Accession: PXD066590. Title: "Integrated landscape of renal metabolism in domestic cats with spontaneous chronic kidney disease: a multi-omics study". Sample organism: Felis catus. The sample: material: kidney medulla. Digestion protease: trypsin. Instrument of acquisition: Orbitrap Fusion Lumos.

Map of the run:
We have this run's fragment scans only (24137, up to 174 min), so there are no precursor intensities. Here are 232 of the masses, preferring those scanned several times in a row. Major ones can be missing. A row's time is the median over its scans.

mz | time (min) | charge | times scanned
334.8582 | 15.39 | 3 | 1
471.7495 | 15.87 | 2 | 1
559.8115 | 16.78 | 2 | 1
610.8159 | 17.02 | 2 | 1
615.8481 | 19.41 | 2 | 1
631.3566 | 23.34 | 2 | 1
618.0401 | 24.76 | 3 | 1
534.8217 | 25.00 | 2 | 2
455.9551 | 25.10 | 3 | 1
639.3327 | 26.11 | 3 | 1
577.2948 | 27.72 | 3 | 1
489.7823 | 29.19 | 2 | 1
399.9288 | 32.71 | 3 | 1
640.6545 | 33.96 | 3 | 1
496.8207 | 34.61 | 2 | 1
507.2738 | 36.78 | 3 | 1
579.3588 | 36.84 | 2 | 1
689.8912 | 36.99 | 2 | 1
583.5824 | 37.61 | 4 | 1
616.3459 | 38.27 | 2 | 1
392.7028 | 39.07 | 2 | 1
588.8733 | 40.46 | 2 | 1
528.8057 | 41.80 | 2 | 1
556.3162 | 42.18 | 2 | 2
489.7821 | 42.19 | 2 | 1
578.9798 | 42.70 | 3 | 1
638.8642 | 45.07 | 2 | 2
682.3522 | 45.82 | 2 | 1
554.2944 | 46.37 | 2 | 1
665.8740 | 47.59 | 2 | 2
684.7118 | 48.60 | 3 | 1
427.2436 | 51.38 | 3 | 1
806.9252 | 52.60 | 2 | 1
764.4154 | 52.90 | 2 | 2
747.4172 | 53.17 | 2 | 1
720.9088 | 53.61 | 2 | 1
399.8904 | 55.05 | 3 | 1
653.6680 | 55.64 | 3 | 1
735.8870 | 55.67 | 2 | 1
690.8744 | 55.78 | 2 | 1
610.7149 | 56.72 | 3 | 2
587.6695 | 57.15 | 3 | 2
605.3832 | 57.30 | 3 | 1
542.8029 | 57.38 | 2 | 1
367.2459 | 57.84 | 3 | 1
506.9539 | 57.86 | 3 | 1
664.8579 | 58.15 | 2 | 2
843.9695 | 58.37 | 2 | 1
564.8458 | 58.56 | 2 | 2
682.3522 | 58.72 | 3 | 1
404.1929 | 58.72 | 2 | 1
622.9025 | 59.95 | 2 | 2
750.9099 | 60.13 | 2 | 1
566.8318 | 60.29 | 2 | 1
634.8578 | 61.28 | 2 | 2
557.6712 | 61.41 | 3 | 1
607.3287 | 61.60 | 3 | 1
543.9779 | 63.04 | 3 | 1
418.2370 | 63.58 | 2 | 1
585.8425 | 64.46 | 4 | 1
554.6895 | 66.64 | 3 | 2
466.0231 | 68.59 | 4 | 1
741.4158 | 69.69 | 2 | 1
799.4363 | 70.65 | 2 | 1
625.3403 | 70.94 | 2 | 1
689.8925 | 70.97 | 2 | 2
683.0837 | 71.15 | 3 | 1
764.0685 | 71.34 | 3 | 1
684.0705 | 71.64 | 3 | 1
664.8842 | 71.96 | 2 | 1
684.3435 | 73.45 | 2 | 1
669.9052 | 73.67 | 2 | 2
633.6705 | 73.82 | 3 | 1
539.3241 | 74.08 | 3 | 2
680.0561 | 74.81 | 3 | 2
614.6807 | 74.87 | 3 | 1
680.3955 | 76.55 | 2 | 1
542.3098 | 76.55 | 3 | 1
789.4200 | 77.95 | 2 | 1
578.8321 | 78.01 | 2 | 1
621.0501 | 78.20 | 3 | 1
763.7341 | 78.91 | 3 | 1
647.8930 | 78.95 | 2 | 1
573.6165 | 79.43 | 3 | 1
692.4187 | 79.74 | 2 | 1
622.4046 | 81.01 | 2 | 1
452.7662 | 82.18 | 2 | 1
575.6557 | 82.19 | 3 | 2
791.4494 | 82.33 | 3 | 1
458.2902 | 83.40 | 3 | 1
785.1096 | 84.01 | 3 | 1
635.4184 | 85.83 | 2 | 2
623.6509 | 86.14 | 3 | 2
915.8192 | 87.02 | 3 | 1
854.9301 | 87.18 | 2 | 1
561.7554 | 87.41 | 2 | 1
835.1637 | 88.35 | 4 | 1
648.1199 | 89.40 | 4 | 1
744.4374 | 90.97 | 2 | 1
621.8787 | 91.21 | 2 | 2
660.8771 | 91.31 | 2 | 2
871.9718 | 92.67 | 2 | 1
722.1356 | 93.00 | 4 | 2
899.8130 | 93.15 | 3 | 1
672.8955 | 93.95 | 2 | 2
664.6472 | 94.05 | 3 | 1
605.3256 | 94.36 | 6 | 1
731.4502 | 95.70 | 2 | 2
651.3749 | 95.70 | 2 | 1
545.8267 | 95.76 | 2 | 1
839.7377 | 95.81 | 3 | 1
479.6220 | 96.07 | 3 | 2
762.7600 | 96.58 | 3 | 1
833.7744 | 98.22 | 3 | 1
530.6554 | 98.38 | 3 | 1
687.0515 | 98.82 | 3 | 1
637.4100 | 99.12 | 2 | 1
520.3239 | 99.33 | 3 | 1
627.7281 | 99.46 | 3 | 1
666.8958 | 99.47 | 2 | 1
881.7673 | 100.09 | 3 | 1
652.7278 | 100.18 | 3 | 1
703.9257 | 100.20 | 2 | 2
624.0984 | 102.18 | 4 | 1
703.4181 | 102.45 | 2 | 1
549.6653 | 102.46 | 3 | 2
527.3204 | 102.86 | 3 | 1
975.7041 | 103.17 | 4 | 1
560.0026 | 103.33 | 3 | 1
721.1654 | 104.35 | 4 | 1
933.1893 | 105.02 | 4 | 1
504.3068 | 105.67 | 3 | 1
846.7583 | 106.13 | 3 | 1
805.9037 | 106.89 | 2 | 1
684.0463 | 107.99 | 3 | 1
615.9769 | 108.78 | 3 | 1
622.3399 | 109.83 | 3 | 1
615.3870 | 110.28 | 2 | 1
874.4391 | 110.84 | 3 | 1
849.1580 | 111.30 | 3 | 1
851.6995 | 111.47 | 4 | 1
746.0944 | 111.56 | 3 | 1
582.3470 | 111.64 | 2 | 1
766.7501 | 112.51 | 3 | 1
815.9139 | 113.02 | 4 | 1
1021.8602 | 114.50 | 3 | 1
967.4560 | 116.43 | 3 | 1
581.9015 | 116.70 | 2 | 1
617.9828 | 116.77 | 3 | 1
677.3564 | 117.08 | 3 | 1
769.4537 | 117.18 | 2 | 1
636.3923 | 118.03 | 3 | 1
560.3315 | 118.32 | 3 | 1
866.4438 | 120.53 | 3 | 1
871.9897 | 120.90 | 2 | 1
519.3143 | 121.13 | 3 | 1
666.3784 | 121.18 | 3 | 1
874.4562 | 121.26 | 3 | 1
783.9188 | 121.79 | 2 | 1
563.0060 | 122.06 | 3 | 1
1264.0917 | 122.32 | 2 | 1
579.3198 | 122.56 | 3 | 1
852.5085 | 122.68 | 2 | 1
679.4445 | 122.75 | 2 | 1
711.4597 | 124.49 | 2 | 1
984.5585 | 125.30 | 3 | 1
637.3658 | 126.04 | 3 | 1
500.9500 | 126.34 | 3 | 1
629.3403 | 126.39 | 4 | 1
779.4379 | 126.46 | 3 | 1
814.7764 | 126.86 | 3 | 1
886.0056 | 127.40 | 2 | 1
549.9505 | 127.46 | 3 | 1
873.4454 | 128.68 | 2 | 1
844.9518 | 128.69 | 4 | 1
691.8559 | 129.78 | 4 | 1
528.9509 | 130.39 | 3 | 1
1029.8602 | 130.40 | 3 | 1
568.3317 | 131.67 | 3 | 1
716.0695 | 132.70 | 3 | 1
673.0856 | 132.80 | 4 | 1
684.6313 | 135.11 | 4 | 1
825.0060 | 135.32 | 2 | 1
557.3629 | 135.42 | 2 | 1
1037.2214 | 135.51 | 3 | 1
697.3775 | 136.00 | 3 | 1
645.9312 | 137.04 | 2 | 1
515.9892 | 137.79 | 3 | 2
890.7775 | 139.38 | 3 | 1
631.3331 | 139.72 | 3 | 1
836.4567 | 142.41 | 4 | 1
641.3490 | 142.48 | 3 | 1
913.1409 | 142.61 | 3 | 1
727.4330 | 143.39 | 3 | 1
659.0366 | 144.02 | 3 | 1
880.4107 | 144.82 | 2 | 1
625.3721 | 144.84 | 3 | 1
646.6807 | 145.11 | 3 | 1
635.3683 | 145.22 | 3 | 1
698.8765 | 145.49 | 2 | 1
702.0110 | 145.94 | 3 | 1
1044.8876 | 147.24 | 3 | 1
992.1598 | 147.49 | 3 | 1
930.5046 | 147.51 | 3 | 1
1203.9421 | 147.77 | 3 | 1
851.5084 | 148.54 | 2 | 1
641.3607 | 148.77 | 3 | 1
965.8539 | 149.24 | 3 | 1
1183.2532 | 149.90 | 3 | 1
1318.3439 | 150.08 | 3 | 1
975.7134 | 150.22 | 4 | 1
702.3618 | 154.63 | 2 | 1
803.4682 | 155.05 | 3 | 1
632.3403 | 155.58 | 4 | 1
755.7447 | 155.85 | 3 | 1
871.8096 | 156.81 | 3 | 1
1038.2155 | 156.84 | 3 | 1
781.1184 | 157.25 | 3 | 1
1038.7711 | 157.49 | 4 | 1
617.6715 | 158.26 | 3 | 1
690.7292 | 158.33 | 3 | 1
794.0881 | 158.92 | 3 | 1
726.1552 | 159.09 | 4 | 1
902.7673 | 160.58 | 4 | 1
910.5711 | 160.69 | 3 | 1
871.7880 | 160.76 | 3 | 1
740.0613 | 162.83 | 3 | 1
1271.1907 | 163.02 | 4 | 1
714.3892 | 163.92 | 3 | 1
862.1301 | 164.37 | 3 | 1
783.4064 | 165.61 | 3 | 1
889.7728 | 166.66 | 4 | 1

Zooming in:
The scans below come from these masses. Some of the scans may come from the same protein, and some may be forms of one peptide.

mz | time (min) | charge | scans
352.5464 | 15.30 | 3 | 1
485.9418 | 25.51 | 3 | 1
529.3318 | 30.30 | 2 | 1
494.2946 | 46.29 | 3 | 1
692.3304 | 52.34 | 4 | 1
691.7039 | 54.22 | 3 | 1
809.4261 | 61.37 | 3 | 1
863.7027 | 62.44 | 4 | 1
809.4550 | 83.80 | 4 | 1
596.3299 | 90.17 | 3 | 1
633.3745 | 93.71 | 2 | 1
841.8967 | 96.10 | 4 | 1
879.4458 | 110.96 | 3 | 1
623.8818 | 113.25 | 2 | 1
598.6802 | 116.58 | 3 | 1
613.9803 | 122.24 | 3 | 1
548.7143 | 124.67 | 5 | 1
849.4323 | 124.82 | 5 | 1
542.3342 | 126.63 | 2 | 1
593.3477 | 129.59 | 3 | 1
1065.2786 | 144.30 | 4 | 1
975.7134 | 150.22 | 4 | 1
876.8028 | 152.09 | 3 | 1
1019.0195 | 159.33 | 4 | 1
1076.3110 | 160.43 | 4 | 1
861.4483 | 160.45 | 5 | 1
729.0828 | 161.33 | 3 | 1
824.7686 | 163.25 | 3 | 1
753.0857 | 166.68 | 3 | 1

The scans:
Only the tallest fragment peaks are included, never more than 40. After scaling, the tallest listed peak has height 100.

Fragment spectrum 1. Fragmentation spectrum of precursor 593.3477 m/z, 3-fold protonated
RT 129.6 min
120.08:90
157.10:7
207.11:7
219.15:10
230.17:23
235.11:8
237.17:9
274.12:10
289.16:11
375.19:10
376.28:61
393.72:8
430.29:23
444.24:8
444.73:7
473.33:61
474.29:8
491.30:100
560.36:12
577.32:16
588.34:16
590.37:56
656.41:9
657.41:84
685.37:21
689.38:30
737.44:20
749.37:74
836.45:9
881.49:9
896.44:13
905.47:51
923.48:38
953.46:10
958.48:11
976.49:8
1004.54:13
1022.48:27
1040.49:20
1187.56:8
Peak assignments: y1 +K(+229.16) 376.28 | y2 +P 473.33 | y2^2 237.17 | y3 +S 560.36 | y4 +P 657.41 | b2 +(+229.16)-IM 474.29 | b3 +N 588.34 | b4 +T 689.38 | b5 +F 836.45 | b6 +S 923.48 | b6-H2O 905.47 | b7-H2O 1004.54 | int. FS-CO 207.11 | int. FS 235.11 | Imm-F 120.08 | intact tag 230.17
Hits:
* (+229.16)-IMNTFSVVPSPK(+229.16) - confident
From: Tubulin beta chain (TUBB4B, A0ABI8AL25)
Probable co-eluting peptide: (+229.16)-TVM(+15.99)GDFGSFVDK(+229.16) (3+), giving b2 430.29 | y2 491.30 | b3 577.32 | y3 590.37 | y4 737.44 | b5 749.37 | y6 881.49 | b6 896.44 | b7 953.46 | b8 1040.49 | b9 1187.56

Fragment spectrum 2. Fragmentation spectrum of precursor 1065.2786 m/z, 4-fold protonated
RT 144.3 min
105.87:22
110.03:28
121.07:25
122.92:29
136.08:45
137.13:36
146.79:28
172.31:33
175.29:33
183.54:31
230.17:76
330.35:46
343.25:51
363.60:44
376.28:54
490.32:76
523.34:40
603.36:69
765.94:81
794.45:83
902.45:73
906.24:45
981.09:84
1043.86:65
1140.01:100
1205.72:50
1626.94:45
Peak assignments: y1 +K(+229.16) 376.28 | y6^2 523.34 | y7 +C(+57.02) 1205.72 | y7^2 603.36 | y10^2 +PDI 765.94 | y11^2 +G 794.45 | b1 +(+229.16)-L 343.25 | b2 +F 490.32 | b18^2 1140.01 | Imm-Y 136.08 | intact tag 230.17
Hits:
* (+229.16)-LFPEGLDQTDMHGDSEYNIMFGPDIC(+57.02)GPGTK(+229.16)K(+229.16) isolated at M+1 - fairly confident
From: Calreticulin (CALR, A0ABI8ARZ6)

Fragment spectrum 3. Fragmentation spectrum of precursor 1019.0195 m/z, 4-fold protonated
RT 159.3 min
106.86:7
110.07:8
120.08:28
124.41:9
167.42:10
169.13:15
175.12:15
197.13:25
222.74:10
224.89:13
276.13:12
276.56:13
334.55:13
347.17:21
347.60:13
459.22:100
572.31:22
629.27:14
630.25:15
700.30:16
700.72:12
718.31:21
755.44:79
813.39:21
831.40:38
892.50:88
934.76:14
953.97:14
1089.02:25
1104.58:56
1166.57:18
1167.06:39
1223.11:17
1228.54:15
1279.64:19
Peak assignments: y1 +R 175.12 | y6 755.44 | y7 +H 892.50 | y9 +PD 1104.58 | y16^2 953.97 | y21^2 1166.57 | y22^2 +L 1223.11 | y23^2 +I 1279.64 | b3 +QAF 347.17 | b7 718.31 | b8 +I 831.40 | b6-H2O 629.27 | b6-NH3 630.25 | b7-H2O 700.30 | b8-H2O 813.39 | int. PV-CO 169.13 | int. PV 197.13 | int. FQ 276.13 | int. PVFD 459.22 | int. PVFDL 572.31 | Imm-H 110.07 | Imm-F 120.08
Hits:
* QAFQGDAIPVFDLLILGVGPDGHTC(+57.02)SLFPDHPLLQER - fairly confident
From: 6-phosphogluconolactonase (PGLS, A0ABI8AAY0)

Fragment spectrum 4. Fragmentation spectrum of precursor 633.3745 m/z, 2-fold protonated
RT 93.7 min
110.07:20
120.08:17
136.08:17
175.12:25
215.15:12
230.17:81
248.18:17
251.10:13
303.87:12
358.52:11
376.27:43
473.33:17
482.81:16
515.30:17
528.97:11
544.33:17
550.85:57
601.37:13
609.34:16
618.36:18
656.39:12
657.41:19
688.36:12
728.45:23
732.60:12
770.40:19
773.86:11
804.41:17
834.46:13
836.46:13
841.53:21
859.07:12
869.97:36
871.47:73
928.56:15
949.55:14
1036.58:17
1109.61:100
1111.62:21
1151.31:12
Peak assignments: y1 +R 175.12 | y5 609.34 | y7 +NL 836.46 | y8 +I 949.55 | b3 +(+229.16)-SIN 544.33 | b4 +L 657.41 | b5 +A 728.45 | b6 +L 841.53 | b7 +S 928.56 | Imm-Y 136.08 | intact tag 230.17
Hits:
* (+229.16)-SINLALSYR - confident
From: Kynurenine 3-monooxygenase (KMO, A0ABI7WF44)

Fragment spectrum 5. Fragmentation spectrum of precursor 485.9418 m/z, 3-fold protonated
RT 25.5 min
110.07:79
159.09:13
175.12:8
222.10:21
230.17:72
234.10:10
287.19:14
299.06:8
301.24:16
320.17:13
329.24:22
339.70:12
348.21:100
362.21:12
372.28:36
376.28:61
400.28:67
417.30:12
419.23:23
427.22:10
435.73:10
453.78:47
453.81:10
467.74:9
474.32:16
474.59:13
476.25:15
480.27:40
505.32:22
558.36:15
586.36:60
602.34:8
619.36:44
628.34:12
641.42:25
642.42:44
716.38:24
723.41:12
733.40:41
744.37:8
Peak assignments: y1 +K(+229.16) 376.28 | y2 +E 505.32 | y3 +N 619.36 | y4 +N 733.40 | y5^2 +H 435.73 | b1 +(+229.16)-G 287.19 | b2 +I 400.28 | b3 +W 586.36 | b4 +H 723.41 | b4^2 362.21 | b5^2 +N 419.23 | b6^2 +N 476.25 | y3-NH3 602.34 | y4-NH3 716.38 | y5-NH3^2 427.22 | b6-NH3^2 467.74 | a2 372.28 | a3 558.36 | precursor-NH3^3 480.27 | Imm-H 110.07 | Imm-W 159.09 | intact tag 230.17
Hits:
* (+229.16)-GIWHNNEK(+229.16) - confident
From: Creatine kinase U-type, mitochondrial (CKMT1B, A0ABI8ACP1)

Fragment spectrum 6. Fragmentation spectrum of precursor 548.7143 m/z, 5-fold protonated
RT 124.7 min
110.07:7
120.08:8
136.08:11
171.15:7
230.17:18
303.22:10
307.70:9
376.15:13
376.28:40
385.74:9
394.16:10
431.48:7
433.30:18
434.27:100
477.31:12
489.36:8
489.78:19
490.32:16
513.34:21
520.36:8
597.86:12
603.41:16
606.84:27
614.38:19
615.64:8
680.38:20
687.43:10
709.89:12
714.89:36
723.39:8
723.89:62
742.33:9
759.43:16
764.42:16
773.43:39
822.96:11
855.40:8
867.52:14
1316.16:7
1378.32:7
Peak assignments: y1 +K(+229.16) 376.28 | y2 +H 513.34 | y3 +T 614.38 | y3^2 307.70 | y5^2 +GV 385.74 | y6 +P 867.52 | y6^2 434.27 | y9^2 +VVE 597.86 | b8^2 606.84 | b9^2 +F 680.38 | b10^2 +S 723.89 | b11^2 +V 773.43 | b12^2 +V 822.96 | y7-H2O^2 489.78 | b10-H2O^2 714.89 | b11-H2O^2 764.42 | Imm-H 110.07 | Imm-F 120.08 | intact tag 230.17
Hits:
* (+229.16)-ILELNREDFSVVVEPGVTHK(+229.16) - confident
From: D-lactate dehydrogenase (cytochrome) (LDHD, A0ABI7W2A6)

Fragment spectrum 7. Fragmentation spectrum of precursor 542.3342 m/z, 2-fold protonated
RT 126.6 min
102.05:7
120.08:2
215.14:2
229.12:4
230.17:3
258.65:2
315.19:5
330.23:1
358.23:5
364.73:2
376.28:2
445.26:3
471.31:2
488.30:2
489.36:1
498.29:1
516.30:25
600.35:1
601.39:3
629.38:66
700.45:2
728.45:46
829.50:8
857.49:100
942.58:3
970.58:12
Peak assignments: nothing assigned
Hits: unassigned

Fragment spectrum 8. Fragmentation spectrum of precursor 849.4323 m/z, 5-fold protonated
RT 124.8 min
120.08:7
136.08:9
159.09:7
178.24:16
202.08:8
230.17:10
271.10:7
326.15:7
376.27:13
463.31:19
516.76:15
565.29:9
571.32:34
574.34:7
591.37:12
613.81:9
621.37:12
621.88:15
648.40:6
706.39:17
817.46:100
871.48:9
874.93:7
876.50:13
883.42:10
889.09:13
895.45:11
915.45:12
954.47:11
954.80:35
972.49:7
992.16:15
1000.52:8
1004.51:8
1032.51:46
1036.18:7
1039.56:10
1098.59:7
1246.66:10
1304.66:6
Peak assignments: y1 +K(+229.16) 376.27 | y2 +S 463.31 | y3 +Q 591.37 | y4 +D 706.39 | y6 +GL 876.50 | y7 +Y 1039.56 | b6 895.45 | b7 +H 1032.51 | b7^2 516.76 | b8^2 +P 565.29 | b9^2 +P 613.81 | b23^3 889.09 | b25^3 +PV 954.47 | b26^3 +L 992.16 | y3-NH3 574.34 | a7 1004.51 | Imm-Y 136.08 | intact tag 230.17 | b25^3 M+1 954.80
Hits:
* (+229.16)-YGPQYGHPPPPPPPPEYGPHADSPVLMVYGLDQSK(+229.16) - fairly confident
From: RRM domain-containing protein (HNRNPL, A0ABI8AAC1)

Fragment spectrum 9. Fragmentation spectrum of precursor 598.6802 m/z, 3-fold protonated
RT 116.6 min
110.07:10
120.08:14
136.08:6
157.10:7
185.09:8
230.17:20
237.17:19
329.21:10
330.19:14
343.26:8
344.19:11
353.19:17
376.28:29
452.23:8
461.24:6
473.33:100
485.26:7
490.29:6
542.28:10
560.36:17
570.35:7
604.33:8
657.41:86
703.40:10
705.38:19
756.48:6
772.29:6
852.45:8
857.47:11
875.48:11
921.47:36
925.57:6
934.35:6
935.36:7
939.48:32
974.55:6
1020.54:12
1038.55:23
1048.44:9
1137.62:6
Against scan 1, this peptide measures about 16.00 Da heavier. The peaks in common include scan 1's y1, y2, y2^2, y3 and y4. Shifted by that mass: scan 1's b2 to 490.29, b3 to 604.33, b4 to 705.38, b5 to 852.45, b6 to 939.48.
Peak assignments: y1 +K(+229.16) 376.28 | y2 +P 473.33 | y2^2 237.17 | y3 +S 560.36 | y4 +P 657.41 | y4^2 329.21 | y5 +V 756.48 | b1 +(+229.16)-I 343.26 | b2 +M(+15.99) 490.29 | b3 +N 604.33 | b4 +T 705.38 | b5 +F 852.45 | b6 +S 939.48 | b7 +V 1038.55 | b8 +V 1137.62 | b6-CH4SO 875.48 | b6-H2O 921.47 | b7-CH4SO 974.55 | b7-H2O 1020.54 | int. PS-CO 157.10 | int. PS 185.09 | Imm-F 120.08 | intact tag 230.17
Hits:
* (+229.16)-IM(+15.99)NTFSVVPSPK(+229.16) - confident
From: Tubulin beta chain (TUBB4B, A0ABI8AL25)

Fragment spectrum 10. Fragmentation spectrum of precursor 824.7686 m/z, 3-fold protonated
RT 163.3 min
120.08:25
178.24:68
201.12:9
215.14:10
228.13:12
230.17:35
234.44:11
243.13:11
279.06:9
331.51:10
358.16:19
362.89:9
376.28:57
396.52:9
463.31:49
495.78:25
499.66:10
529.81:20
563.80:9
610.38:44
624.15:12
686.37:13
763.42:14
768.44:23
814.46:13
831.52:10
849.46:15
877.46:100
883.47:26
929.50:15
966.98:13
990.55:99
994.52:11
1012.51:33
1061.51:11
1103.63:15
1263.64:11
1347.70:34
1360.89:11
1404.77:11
Peak assignments: y1 +K(+229.16) 376.28 | y2 +S 463.31 | y3 +F 610.38 | y5 +GT 768.44 | y6 +D 883.47 | y7 +E 1012.51 | b5 763.42 | b6 +N 877.46 | b7 +L 990.55 | b8 +I 1103.63 | b10 +ED 1347.70 | int. IE-CO 215.14 | int. NL 228.13 | int. IE 243.13 | int. IED 358.16 | Imm-F 120.08 | intact tag 230.17
Hits:
* (+229.16)-LDFTGNLIEDIEDGTFSK(+229.16) - confident
From: Mimecan (OGN, A0ABI7X2D5)

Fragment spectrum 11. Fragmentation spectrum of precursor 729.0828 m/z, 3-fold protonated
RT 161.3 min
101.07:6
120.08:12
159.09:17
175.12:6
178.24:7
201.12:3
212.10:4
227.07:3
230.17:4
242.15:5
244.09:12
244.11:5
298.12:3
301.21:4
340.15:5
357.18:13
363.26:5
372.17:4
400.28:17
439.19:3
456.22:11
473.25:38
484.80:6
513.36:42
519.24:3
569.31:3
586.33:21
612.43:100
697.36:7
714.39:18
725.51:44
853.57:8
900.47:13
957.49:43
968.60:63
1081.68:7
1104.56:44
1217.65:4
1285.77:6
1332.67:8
Peak assignments: y1 +R 175.12 | y4 +PNS 473.25 | y5 +L 586.33 | y6 +Q 714.39 | y7 +W 900.47 | y8 +G 957.49 | y9 +F 1104.56 | y10 +I 1217.65 | y11 +D 1332.67 | b1 +(+229.16)-A 301.21 | b2 +V 400.28 | b3 +I 513.36 | b4 +V 612.43 | b5 +I 725.51 | b6 +Q 853.57 | b7 +D 968.60 | b8 +I 1081.68 | b10 +FG 1285.77 | y4-NH3 456.22 | y5-NH3 569.31 | y6-NH3 697.36 | int. PN 212.10 | int. IQ 242.15 | int. QD 244.09 | int. GW 244.11 | int. IQD 357.18 | int. GWQ 372.17 | int. FGWQ 519.24 | Imm-Q 101.07 | Imm-F 120.08 | Imm-W 159.09 | intact tag 230.17
Hits:
* (+229.16)-AVIVIQDIFGWQLPNSR - confident
From: Carboxymethylenebutenolidase homolog (CMBL, A0ABI7ZC23)

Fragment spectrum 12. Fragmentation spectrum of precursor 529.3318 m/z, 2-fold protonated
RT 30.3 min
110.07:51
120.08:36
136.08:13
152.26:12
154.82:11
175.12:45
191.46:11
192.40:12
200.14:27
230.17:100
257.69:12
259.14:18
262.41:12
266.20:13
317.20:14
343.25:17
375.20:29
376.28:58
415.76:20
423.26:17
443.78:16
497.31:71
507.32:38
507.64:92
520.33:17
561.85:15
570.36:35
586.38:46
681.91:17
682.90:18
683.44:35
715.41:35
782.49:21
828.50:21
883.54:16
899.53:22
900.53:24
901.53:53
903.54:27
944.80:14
Peak assignments: y1 +R 175.12 | y7 715.41 | b1 +(+229.16)-L 343.25 | b4 +AAT 586.38 | b6 +PV 782.49 | b7 +T 883.54 | y2-NH3 259.14 | precursor-H2O^2 520.33 | intact tag 230.17
Hits:
* (+229.16)-LAATPVTR - fairly confident
From: AIG1-type G domain-containing protein (LOC101094088, A0ABI8AA77)

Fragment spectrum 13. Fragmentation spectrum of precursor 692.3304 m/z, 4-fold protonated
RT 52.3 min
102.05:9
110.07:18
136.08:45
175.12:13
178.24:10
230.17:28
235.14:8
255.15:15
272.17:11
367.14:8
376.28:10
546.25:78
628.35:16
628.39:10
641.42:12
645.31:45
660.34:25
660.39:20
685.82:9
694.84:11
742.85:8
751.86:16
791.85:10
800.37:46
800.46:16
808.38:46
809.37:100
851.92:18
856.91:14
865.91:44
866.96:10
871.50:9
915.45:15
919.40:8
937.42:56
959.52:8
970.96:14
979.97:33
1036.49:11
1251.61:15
Peak assignments: y1 +R 175.12 | y2 +P 272.17 | y4 +C(+57.02)N 546.25 | y5 +V 645.31 | y6 +Y 808.38 | y7 +E 937.42 | y8 +V 1036.49 | b8 1251.61 | b9^2 +H 694.84 | b10^2 +N 751.86 | b11^2 +D 809.37 | b12^2 +L 865.91 | b13^2 +V 915.45 | b14^2 +E 979.97 | y2-NH3 255.15 | y7-H2O 919.40 | b10-H2O^2 742.85 | b11-H2O^2 800.37 | b12-H2O^2 856.91 | b14-H2O^2 970.96 | a1 102.05 | int. HND 367.14 | Imm-H 110.07 | Imm-Y 136.08 | intact tag 230.17
Hits:
* ETQK(+229.16)ENYEHNDLVEYVC(+57.02)NPR - confident
From: Sushi domain-containing protein (CFH, A0ABI7ZF47)

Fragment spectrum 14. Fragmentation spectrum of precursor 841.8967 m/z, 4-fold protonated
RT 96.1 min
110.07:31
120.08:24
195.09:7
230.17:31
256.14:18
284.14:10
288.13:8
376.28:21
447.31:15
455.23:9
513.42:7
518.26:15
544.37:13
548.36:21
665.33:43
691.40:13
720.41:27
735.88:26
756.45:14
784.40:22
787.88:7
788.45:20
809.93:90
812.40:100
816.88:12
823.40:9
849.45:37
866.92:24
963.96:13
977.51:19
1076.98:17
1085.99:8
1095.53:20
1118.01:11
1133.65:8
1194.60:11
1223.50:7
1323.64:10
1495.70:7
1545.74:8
Peak assignments: y1 +K(+229.16) 376.28 | y2 +A 447.31 | y3 +T 548.36 | y5 +GD 720.41 | y6 +E 849.45 | y7 +Q 977.51 | y13^2 787.88 | y14^2 +A 823.40 | y15^2 +S 866.92 | y17^2 +GH 963.96 | y19^2 +EN(+0.98) 1085.99 | b2 +(+229.16)-QC(+57.02) 518.26 | b3 +F 665.33 | b4 +F 812.40 | b6 +PW 1095.53 | b7 +V 1194.60 | b8 +E 1323.64 | b10 +N(+0.98)G 1495.70 | b11^2 +H 816.88 | y19-H2O^2 1076.98 | a4 784.40 | int. GH 195.09 | int. PW-CO 256.14 | int. PW 284.14 | Imm-H 110.07 | Imm-F 120.08 | intact tag 230.17
Hits:
* (+229.16)-QC(+57.02)FFPWVEN(+0.98)GHSASSGQTHQEGDTAK(+229.16) - confident
From: Sushi domain-containing protein (LOC101085428, A0ABI7WAM4)

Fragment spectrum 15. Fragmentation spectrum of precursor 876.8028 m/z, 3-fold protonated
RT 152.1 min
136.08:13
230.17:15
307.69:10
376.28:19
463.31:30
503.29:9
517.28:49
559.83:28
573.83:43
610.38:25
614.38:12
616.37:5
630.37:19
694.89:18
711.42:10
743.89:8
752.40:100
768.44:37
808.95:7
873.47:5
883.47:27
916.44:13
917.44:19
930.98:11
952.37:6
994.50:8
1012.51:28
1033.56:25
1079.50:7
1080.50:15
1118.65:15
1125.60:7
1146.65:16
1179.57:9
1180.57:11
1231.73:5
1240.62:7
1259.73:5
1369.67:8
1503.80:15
Compared with scan 10, this peptide measures about 156.10 Da heavier. Recurring here: that scan's y1, y2, y3, y5, y6 and y7. Moved by the same mass: scan 10's b6 to 1033.56 (b7 here), b7 to 1146.65 (b8 here), b8 to 1259.73 (b9 here), b10 to 1503.80 (b11 here).
Peak assignments: y1 +K(+229.16) 376.28 | y2 +S 463.31 | y3 +F 610.38 | y4 +T 711.42 | y5 +G 768.44 | y6 +D 883.47 | y7 +E 1012.51 | y8 +I 1125.60 | y9 +D 1240.62 | y10 +E 1369.67 | b3 +(+229.16)-RLD 614.38 | b3^2 307.69 | b7 1033.56 | b7^2 517.28 | b8 +L 1146.65 | b8^2 573.83 | b9 +I 1259.73 | b9^2 630.37 | b10^2 +E 694.89 | b11 +D 1503.80 | b11^2 752.40 | b12^2 +I 808.95 | b13^2 +E 873.47 | b14^2 +D 930.98 | y7-H2O 994.50 | b11-NH3^2 743.89 | a8 1118.65 | a9 1231.73 | intact tag 230.17
Hits:
* (+229.16)-RLDFTGNLIEDIEDGTFSK(+229.16) - confident
From: Mimecan (OGN, A0ABI7X2D5)

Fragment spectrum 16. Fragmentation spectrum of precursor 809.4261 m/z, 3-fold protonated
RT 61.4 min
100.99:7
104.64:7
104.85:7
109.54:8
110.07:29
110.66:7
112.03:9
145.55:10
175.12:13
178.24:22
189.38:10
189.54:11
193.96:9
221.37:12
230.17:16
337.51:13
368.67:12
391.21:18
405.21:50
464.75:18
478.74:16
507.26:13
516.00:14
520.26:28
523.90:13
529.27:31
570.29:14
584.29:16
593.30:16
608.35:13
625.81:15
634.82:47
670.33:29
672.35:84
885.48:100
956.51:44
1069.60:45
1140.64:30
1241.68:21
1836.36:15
Peak assignments: y1 +R 175.12 | y8 885.48 | y9 +A 956.51 | y10 +L 1069.60 | y11 +A 1140.64 | y12 +T 1241.68 | b5 672.35 | b6^2 +H 405.21 | b7^2 +F 478.74 | b8^2 +T 529.27 | b9^2 +Q 593.30 | b8-H2O^2 520.26 | b9-H2O^2 584.29 | b10-H2O^2 634.82 | b11-H2O^2 670.33 | Imm-H 110.07 | intact tag 230.17
Hits:
* (+229.16)-GAQADHFTQTALAPGTEVQVR - confident
From: Prostaglandin E synthase 3 like (GFM2, A0ABI7WPD0)

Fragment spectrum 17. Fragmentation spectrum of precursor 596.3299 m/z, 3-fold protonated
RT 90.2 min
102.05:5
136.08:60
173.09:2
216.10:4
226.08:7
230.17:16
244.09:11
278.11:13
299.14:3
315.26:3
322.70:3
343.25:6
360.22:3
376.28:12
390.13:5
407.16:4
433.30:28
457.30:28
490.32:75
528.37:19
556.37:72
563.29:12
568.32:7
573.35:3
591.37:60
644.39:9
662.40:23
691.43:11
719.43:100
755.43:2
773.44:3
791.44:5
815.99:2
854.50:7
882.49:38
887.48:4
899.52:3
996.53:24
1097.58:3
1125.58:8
Peak assignments: y1 +K(+229.16) 376.28 | y2 +G 433.30 | y3 +G 490.32 | y4 +T 591.37 | y5 +A 662.40 | y6 +E 791.44 | b1 +(+229.16)-I 343.25 | b2 +N 457.30 | b3 +V 556.37 | b4 +Y 719.43 | b5 +Y 882.49 | b6 +N 996.53 | b7 +E 1125.58 | y4-H2O 573.35 | y5-H2O 644.39 | y5-H2O^2 322.70 | y6-H2O 773.44 | y7-H2O 887.48 | a1 315.26 | a3 528.37 | a4 691.43 | a5 854.50 | a7 1097.58 | int. AT 173.09 | int. TGG 216.10 | int. NE-H2O 226.08 | int. NE 244.09 | int. YN 278.11 | int. YNE 407.16 | Imm-E 102.05 | Imm-Y 136.08 | intact tag 230.17
Hits:
* (+229.16)-INVYYNEATGGK(+229.16) - confident
From: Tubulin beta chain (TUBB4B, A0ABI8AL25)

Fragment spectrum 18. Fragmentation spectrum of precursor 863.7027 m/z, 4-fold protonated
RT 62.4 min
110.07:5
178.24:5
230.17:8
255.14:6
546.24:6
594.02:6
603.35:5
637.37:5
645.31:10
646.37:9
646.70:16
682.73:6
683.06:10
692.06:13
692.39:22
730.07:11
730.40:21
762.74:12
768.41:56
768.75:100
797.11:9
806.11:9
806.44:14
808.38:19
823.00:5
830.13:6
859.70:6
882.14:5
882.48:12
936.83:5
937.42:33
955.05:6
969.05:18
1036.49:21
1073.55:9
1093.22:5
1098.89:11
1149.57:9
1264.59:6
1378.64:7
Compared with scan 13, the neutral mass is about 685.49 Da heavier. Recurring here: scan 13's y4, y5, y6, y7 and y8.
Peak assignments: y4 546.24 | y5 +V 645.31 | y6 +Y 808.38 | y7 +E 937.42 | y8 +V 1036.49 | y9 +L 1149.57 | y10 +D 1264.59 | y11 +N 1378.64 | b8^2 823.00 | b9^3 +Y 603.35 | b10^2 +E 969.05 | b10^3 646.37 | b11^3 +H 692.06 | b12^3 +N 730.07 | b13^3 +D 768.41 | b14^3 +L 806.11 | b16^3 +VE 882.14 | b21^3 1093.22 | y2-NH3 255.14 | Imm-H 110.07 | intact tag 230.17 | b10^3 M+1 646.70 | b11^3 M+1 692.39 | b12^3 M+1 730.40 | b13^3 M+1 768.75 | b14^3 M+1 806.44 | b16^3 M+1 882.48
Hits:
* (+229.16)-VK(+229.16)ETQK(+229.16)ENYEHNDLVEYVC(+57.02)NPR - confident
From: Sushi domain-containing protein (CFH, A0ABI7ZF47)

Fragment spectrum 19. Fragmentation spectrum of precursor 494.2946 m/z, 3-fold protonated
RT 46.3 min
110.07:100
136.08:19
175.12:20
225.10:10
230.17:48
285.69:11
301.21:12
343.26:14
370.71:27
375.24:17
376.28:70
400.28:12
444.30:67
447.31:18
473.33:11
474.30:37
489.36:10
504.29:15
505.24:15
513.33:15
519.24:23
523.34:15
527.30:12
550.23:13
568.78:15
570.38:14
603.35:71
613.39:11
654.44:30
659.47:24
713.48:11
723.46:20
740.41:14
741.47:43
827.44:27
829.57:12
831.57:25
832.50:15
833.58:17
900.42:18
Peak assignments: y1 +R 175.12 | y3 +IS 375.24 | y4 +V 474.30 | y5 +E 603.35 | y6 +H 740.41 | y6^2 370.71 | y7 +S 827.44 | b1 +(+229.16)-L 343.26 | b2 +T 444.30 | b4 +PL 654.44 | b5 +S 741.47 | b7^2 +HE 504.29 | b3-H2O 523.34 | b5-H2O 723.46 | a5 713.48 | int. SH 225.10 | Imm-H 110.07 | intact tag 230.17
Hits:
* (+229.16)-LTPLSHEVISR - confident
From: protein-synthesizing GTPase (EIF2S3, A0ABI7Y8D6)

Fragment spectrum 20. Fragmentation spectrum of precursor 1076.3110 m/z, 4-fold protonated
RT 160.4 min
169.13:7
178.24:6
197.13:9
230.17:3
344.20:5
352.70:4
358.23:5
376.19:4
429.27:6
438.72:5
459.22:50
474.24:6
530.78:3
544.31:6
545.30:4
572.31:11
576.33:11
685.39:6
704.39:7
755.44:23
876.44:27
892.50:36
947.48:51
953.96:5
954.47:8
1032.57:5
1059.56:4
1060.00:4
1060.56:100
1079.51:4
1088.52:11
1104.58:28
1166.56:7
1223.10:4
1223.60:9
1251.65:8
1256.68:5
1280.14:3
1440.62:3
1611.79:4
Relative to scan 3, this peptide measures about 229.17 Da heavier. The peaks in common include scan 3's y6, y7, y9, y16^2, y21^2 and y22^2. Moved by the same mass: scan 3's b3 to 576.33, b7 to 947.48, b8 to 1060.56.
Peak assignments: y4 545.30 | y6 +PL 755.44 | y7 +H 892.50 | y9 +PD 1104.58 | y10 +F 1251.65 | y13 +C(+57.02)SL 1611.79 | y16^2 +GHT 953.96 | y18^2 +PD 1060.00 | y19^2 +G 1088.52 | y21^2 +GV 1166.56 | y22^2 +L 1223.10 | b1 +(+229.16)-Q 358.23 | b2 +A 429.27 | b3 +F 576.33 | b4 +Q 704.39 | b6 +GD 876.44 | b7 +A 947.48 | b8 +I 1060.56 | b10 +PV 1256.68 | y19-H2O^2 1079.51 | a8 1032.57 | int. PV-CO 169.13 | int. PV 197.13 | int. PVF 344.20 | int. FDL 376.19 | int. PVFD 459.22 | int. PVFDL 572.31 | int. PVFDLL 685.39 | intact tag 230.17 | y16^2 M+1 954.47 | y22^2 M+1 1223.60
Hits:
* (+229.16)-QAFQGDAIPVFDLLILGVGPDGHTC(+57.02)SLFPDHPLLQER - confident
From: 6-phosphogluconolactonase (PGLS, A0ABI8AAY0)

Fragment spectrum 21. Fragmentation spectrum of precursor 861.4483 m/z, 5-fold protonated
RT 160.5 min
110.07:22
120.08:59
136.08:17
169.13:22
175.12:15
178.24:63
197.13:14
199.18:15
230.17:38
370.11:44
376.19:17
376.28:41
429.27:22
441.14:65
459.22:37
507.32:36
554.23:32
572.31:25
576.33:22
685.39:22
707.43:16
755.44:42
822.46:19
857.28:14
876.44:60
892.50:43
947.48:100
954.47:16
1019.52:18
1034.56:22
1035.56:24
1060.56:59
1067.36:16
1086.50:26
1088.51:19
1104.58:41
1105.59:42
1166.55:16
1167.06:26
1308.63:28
Peak assignments: y1 +R 175.12 | y6 755.44 | y7 +H 892.50 | y9 +PD 1104.58 | y19^2 1088.51 | y21^2 +GV 1166.55 | b2 +(+229.16)-QA 429.27 | b3 +F 576.33 | b6 +QGD 876.44 | b7 +A 947.48 | b8 +I 1060.56 | int. PV-CO 169.13 | int. PV 197.13 | int. FDL 376.19 | int. PVFD 459.22 | int. PVFDL 572.31 | int. PVFDLL 685.39 | Imm-H 110.07 | Imm-F 120.08 | intact tag 230.17 | y9 M+1 1105.59 | y21^2 M+1 1167.06
Hits:
* (+229.16)-QAFQGDAIPVFDLLILGVGPDGHTC(+57.02)SLFPDHPLLQER isolated at M+1 - fairly confident
From: 6-phosphogluconolactonase (PGLS, A0ABI8AAY0)

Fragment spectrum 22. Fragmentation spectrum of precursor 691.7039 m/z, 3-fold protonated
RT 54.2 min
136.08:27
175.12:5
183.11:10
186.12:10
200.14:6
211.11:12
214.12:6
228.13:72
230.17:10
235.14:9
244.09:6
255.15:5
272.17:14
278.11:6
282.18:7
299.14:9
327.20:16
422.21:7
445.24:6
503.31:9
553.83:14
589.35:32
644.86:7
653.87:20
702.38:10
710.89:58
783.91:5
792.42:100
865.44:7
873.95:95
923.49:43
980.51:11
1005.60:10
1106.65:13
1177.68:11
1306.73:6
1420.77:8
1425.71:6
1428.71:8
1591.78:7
Peak assignments: y1 +R 175.12 | y2 +P 272.17 | y3^2 +V 186.12 | y7 1005.60 | y7^2 503.31 | y8 +T 1106.65 | y8^2 553.83 | y9 +A 1177.68 | y9^2 589.35 | y10 +E 1306.73 | y10^2 653.87 | y11 +N 1420.77 | y11^2 710.89 | y12^2 +Y 792.42 | y13^2 +Y 873.95 | y14^2 +V 923.49 | y15^2 +N 980.51 | b2 +IN 228.13 | b3 +V 327.20 | y2-NH3 255.15 | y10-H2O^2 644.86 | y11-NH3^2 702.38 | y12-NH3^2 783.91 | y13-NH3^2 865.44 | b2-NH3 211.11 | a2 200.14 | int. NV 214.12 | int. NE 244.09 | int. YN 278.11 | Imm-Y 136.08 | intact tag 230.17
Hits:
* INVYYNEATGGK(+229.16)YVPR - confident
From: Tubulin beta chain (TUBB4B, A0ABI8AL25)

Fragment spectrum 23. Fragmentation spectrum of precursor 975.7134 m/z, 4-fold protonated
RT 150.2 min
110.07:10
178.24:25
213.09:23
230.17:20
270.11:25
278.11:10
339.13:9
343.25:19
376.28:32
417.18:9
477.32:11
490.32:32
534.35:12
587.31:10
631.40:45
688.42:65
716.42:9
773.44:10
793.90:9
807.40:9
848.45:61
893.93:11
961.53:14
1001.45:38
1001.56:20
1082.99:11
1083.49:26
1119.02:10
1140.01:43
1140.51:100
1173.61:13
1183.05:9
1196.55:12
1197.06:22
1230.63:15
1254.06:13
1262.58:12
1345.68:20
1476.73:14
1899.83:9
Peak assignments: y1 +K(+229.16) 376.28 | y2 +T 477.32 | y3 +G 534.35 | y4 +P 631.40 | y5 +G 688.42 | y6 +C(+57.02) 848.45 | y7 +I 961.53 | y9 +PD 1173.61 | y9^2 587.31 | b1 +(+229.16)-L 343.25 | b2 +F 490.32 | b4 +PE 716.42 | b5 +G 773.44 | b7 +LD 1001.56 | b10 +QTD 1345.68 | b11 +M 1476.73 | b12^2 +H 807.40 | b16^2 1001.45 | b17^2 +Y 1082.99 | b18^2 +N 1140.01 | b19^2 +I 1196.55 | int. PD 213.09 | int. GPD 270.11 | int. YN 278.11 | int. FGPD 417.18 | Imm-H 110.07 | intact tag 230.17 | b17^2 M+1 1083.49 | b18^2 M+1 1140.51 | b19^2 M+1 1197.06
Hits:
* (+229.16)-LFPEGLDQTDMHGDSEYNIMFGPDIC(+57.02)GPGTK(+229.16) - confident
From: Calreticulin (CALR, A0ABI8ARZ6)

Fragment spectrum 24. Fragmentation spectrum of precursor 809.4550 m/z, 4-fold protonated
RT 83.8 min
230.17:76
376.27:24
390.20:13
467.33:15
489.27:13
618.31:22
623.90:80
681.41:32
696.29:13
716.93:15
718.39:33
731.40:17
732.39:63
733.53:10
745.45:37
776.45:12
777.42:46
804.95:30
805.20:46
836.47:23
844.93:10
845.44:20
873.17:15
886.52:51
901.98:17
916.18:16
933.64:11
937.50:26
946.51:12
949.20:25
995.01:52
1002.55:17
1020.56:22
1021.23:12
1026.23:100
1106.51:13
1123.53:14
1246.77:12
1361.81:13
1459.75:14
Peak assignments: y1 +K(+229.16) 376.27 | y2 +K(+229.16) 733.53 | y4^2 +SL 467.33 | y8^2 623.90 | y9 +N(+0.98) 1361.81 | y9^2 681.41 | y10^2 +A 716.93 | y13^2 +PEI 886.52 | y18^3 873.17 | y19^3 +E 916.18 | y20^3 +V 949.20 | b1 +(+229.16)-C(+57.02) 390.20 | b2 +V 489.27 | b3 +E 618.31 | b4 +I 731.40 | b7 +SC(+57.02)Q 1106.51 | b8^2 +K(+229.16) 732.39 | b10^2 +PE 845.44 | b11^2 +I 901.98 | b12^2 +A 937.50 | b13^2 +N(+0.98) 995.01 | precursor-H2O^4 804.95 | precursor-NH3^4 805.20 | intact tag 230.17
Hits:
* (+229.16)-C(+57.02)VEISC(+57.02)QK(+229.16)PEIAN(+0.98)GNAASLK(+229.16)K(+229.16) - confident
From: Sushi domain-containing protein (CFH, A0ABI7ZF47)

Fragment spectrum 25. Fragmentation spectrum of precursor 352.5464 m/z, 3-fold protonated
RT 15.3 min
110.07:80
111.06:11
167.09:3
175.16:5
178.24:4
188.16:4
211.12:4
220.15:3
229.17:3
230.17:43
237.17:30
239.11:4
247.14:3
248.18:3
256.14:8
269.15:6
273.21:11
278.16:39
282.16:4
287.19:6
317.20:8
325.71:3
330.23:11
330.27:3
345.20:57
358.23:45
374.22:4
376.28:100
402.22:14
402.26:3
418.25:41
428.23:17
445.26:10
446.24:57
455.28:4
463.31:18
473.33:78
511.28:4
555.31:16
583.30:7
Peak assignments: nothing assigned
Hits: not identified

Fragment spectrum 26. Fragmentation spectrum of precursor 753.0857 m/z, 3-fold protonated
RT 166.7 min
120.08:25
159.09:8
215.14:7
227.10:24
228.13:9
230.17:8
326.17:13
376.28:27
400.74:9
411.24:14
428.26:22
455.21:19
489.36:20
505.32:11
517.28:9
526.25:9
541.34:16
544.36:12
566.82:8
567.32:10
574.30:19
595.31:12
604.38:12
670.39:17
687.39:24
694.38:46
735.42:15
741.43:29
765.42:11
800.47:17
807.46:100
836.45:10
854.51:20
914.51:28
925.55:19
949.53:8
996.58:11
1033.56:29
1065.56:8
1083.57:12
Peak assignments: y4 428.26 | y5 +I 541.34 | y6 +E 670.39 | y7 +A 741.43 | y8 +L 854.51 | y9 +A 925.55 | y10 +A 996.58 | b3 +(+229.16)-FSM 595.31 | b4 +V 694.38 | b5 +L 807.46 | b7 +PE 1033.56 | y4-NH3 411.24 | a3 567.32 | int. PE 227.10 | int. PEV 326.17 | int. PEVE 455.21 | int. PEVEA 526.25 | Imm-F 120.08 | intact tag 230.17
Hits:
* (+229.16)-FSMVLPEVEAALAEIPGVR - confident
From: Isochorismatase domain-containing protein 1 (ISOC1, A0ABI7Y884)

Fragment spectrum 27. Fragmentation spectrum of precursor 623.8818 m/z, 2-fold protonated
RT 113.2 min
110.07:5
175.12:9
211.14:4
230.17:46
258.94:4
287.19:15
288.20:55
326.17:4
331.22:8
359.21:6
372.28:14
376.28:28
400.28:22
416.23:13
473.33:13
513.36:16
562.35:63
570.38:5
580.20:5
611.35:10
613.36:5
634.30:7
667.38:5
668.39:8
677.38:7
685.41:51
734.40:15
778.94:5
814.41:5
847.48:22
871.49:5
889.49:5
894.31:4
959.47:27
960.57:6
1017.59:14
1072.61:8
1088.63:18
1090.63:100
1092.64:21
Peak assignments: y1 +K(+229.16) 376.28 | y2 +W 562.35 | y3 +D 677.38 | y4 +G 734.40 | y5 +L 847.48 | y6 +I 960.57 | b1 +(+229.16)-G 287.19 | b2 +I 400.28 | b3 +L 513.36 | b4 +G 570.38 | b5 +D 685.41 | b6 +W 871.49 | a2 372.28 | intact tag 230.17
Hits:
* (+229.16)-GILGDWK(+229.16) - confident
From: Sulfotransferase (LOC101086557, A0ABI7X3L8)

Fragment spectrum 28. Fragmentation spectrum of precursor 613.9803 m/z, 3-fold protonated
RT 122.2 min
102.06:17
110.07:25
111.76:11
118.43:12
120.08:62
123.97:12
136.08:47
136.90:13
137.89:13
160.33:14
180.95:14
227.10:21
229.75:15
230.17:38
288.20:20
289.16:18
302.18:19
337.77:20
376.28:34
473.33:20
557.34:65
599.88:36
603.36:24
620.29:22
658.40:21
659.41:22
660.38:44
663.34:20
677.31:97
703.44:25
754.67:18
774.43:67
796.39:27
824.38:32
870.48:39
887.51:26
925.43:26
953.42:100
Peak assignments: y2 +IR 288.20 | y5 +PAF 603.36 | y5^2 302.18 | y6 +G 660.38 | y7 +N 774.43 | y8 +I 887.51 | b3 +(+229.16)-C(+57.02)TE 620.29 | b4 +G 677.31 | b5 +F 824.38 | b6 +E 953.42 | y8-NH3 870.48 | a5 796.39 | a6 925.43 | Imm-E 102.06 | Imm-F 120.08 | intact tag 230.17
Hits:
* (+229.16)-C(+57.02)TEGFEINGPAFIR - confident
From: Sushi domain-containing protein (CFH, A0ABI7ZF47)

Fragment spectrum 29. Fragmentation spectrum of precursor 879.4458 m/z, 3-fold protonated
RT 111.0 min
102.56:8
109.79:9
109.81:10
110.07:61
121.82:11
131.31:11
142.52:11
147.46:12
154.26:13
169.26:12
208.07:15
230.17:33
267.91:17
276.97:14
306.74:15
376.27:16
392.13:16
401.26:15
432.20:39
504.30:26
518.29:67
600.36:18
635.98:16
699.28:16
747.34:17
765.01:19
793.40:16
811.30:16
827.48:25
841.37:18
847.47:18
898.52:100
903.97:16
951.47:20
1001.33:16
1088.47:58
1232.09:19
Peak assignments: y3 +C(+57.02)PR 432.20 | y6 +VTD 747.34 | y9 +PED 1088.47 | b3 +(+229.16)-LQE 600.36 | b5 +LN 827.48 | b6 +A 898.52 | b7^2 +H 518.29 | Imm-H 110.07 | intact tag 230.17
Hits:
* (+229.16)-LQELNAHIVVSDPEDVTDC(+57.02)PR - fairly confident
From: protein kinase C (PKN2, A0ABI7YXM7)

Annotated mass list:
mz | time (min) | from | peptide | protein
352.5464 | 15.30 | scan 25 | unlabelled | -
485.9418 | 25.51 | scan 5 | (+229.16)-GIWHNNEK(+229.16) | CKMT1B
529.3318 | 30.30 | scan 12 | (+229.16)-LAATPVTR | AIG1-type G domain-containing protein (A0ABI8AA77)
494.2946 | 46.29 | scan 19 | (+229.16)-LTPLSHEVISR | EIF2S3
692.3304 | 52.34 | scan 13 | ETQK(+229.16)ENYEHNDLVEYVC(+57.02)NPR | CFH
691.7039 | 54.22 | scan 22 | INVYYNEATGGK(+229.16)YVPR | TUBB4B
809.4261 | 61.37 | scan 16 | (+229.16)-GAQADHFTQTALAPGTEVQVR | GFM2
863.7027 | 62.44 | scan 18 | (+229.16)-VK(+229.16)ETQK(+229.16)ENYEHNDLVEYVC(+57.02)NPR | CFH
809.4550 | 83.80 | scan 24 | (+229.16)-C(+57.02)VEISC(+57.02)QK(+229.16)PEIAN(+0.98)GNAASLK(+229.16)K(+229.16) | CFH
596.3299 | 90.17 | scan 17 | (+229.16)-INVYYNEATGGK(+229.16) | TUBB4B
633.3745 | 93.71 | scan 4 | (+229.16)-SINLALSYR | KMO
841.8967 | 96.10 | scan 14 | (+229.16)-QC(+57.02)FFPWVEN(+0.98)GHSASSGQTHQEGDTAK(+229.16) | Sushi domain-containing protein (A0ABI7WAM4)
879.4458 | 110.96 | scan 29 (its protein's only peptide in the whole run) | (+229.16)-LQELNAHIVVSDPEDVTDC(+57.02)PR | PKN2 (rests on one peptide)
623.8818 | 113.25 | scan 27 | (+229.16)-GILGDWK(+229.16) | Sulfotransferase (A0ABI7X3L8)
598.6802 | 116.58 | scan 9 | (+229.16)-IM(+15.99)NTFSVVPSPK(+229.16) | TUBB4B
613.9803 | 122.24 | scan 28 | (+229.16)-C(+57.02)TEGFEINGPAFIR | CFH
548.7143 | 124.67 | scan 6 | (+229.16)-ILELNREDFSVVVEPGVTHK(+229.16) | LDHD
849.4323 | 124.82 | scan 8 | (+229.16)-YGPQYGHPPPPPPPPEYGPHADSPVLMVYGLDQSK(+229.16) | HNRNPL
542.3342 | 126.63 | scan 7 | unlabelled | -
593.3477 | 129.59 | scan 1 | (+229.16)-IMNTFSVVPSPK(+229.16) | TUBB4B
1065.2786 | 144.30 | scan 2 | (+229.16)-LFPEGLDQTDMHGDSEYNIMFGPDIC(+57.02)GPGTK(+229.16)K(+229.16) isolated at M+1 | CALR
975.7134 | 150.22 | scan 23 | (+229.16)-LFPEGLDQTDMHGDSEYNIMFGPDIC(+57.02)GPGTK(+229.16) | CALR
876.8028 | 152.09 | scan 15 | (+229.16)-RLDFTGNLIEDIEDGTFSK(+229.16) | OGN
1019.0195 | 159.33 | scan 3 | QAFQGDAIPVFDLLILGVGPDGHTC(+57.02)SLFPDHPLLQER | PGLS
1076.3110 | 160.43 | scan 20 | (+229.16)-QAFQGDAIPVFDLLILGVGPDGHTC(+57.02)SLFPDHPLLQER | PGLS
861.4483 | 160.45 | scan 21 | (+229.16)-QAFQGDAIPVFDLLILGVGPDGHTC(+57.02)SLFPDHPLLQER isolated at M+1 | PGLS
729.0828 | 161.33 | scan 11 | (+229.16)-AVIVIQDIFGWQLPNSR | CMBL
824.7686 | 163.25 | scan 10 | (+229.16)-LDFTGNLIEDIEDGTFSK(+229.16) | OGN
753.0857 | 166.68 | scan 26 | (+229.16)-FSMVLPEVEAALAEIPGVR | ISOC1

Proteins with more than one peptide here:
- Scans 1, 9, 17 and 22: 3 peptides of Tubulin beta chain (TUBB4B, A0ABI8AL25). These scans cover residues 47-62 and 163-174 of its 445 residues.
- Scans 2 and 23: 2 peptides of Calreticulin (CALR, A0ABI8ARZ6). These scans cover residues 112-143 of its 417 residues.
- Scans 10 and 15: 2 peptides of Mimecan (OGN, A0ABI7X2D5). These scans cover residues 147-165 of its 298 residues.
- Scans 13, 18, 24 and 28: 4 peptides of Sushi domain-containing protein (CFH, A0ABI7ZF47). These scans cover residues 205-225, 640-661 and 966-979 of its 1181 residues.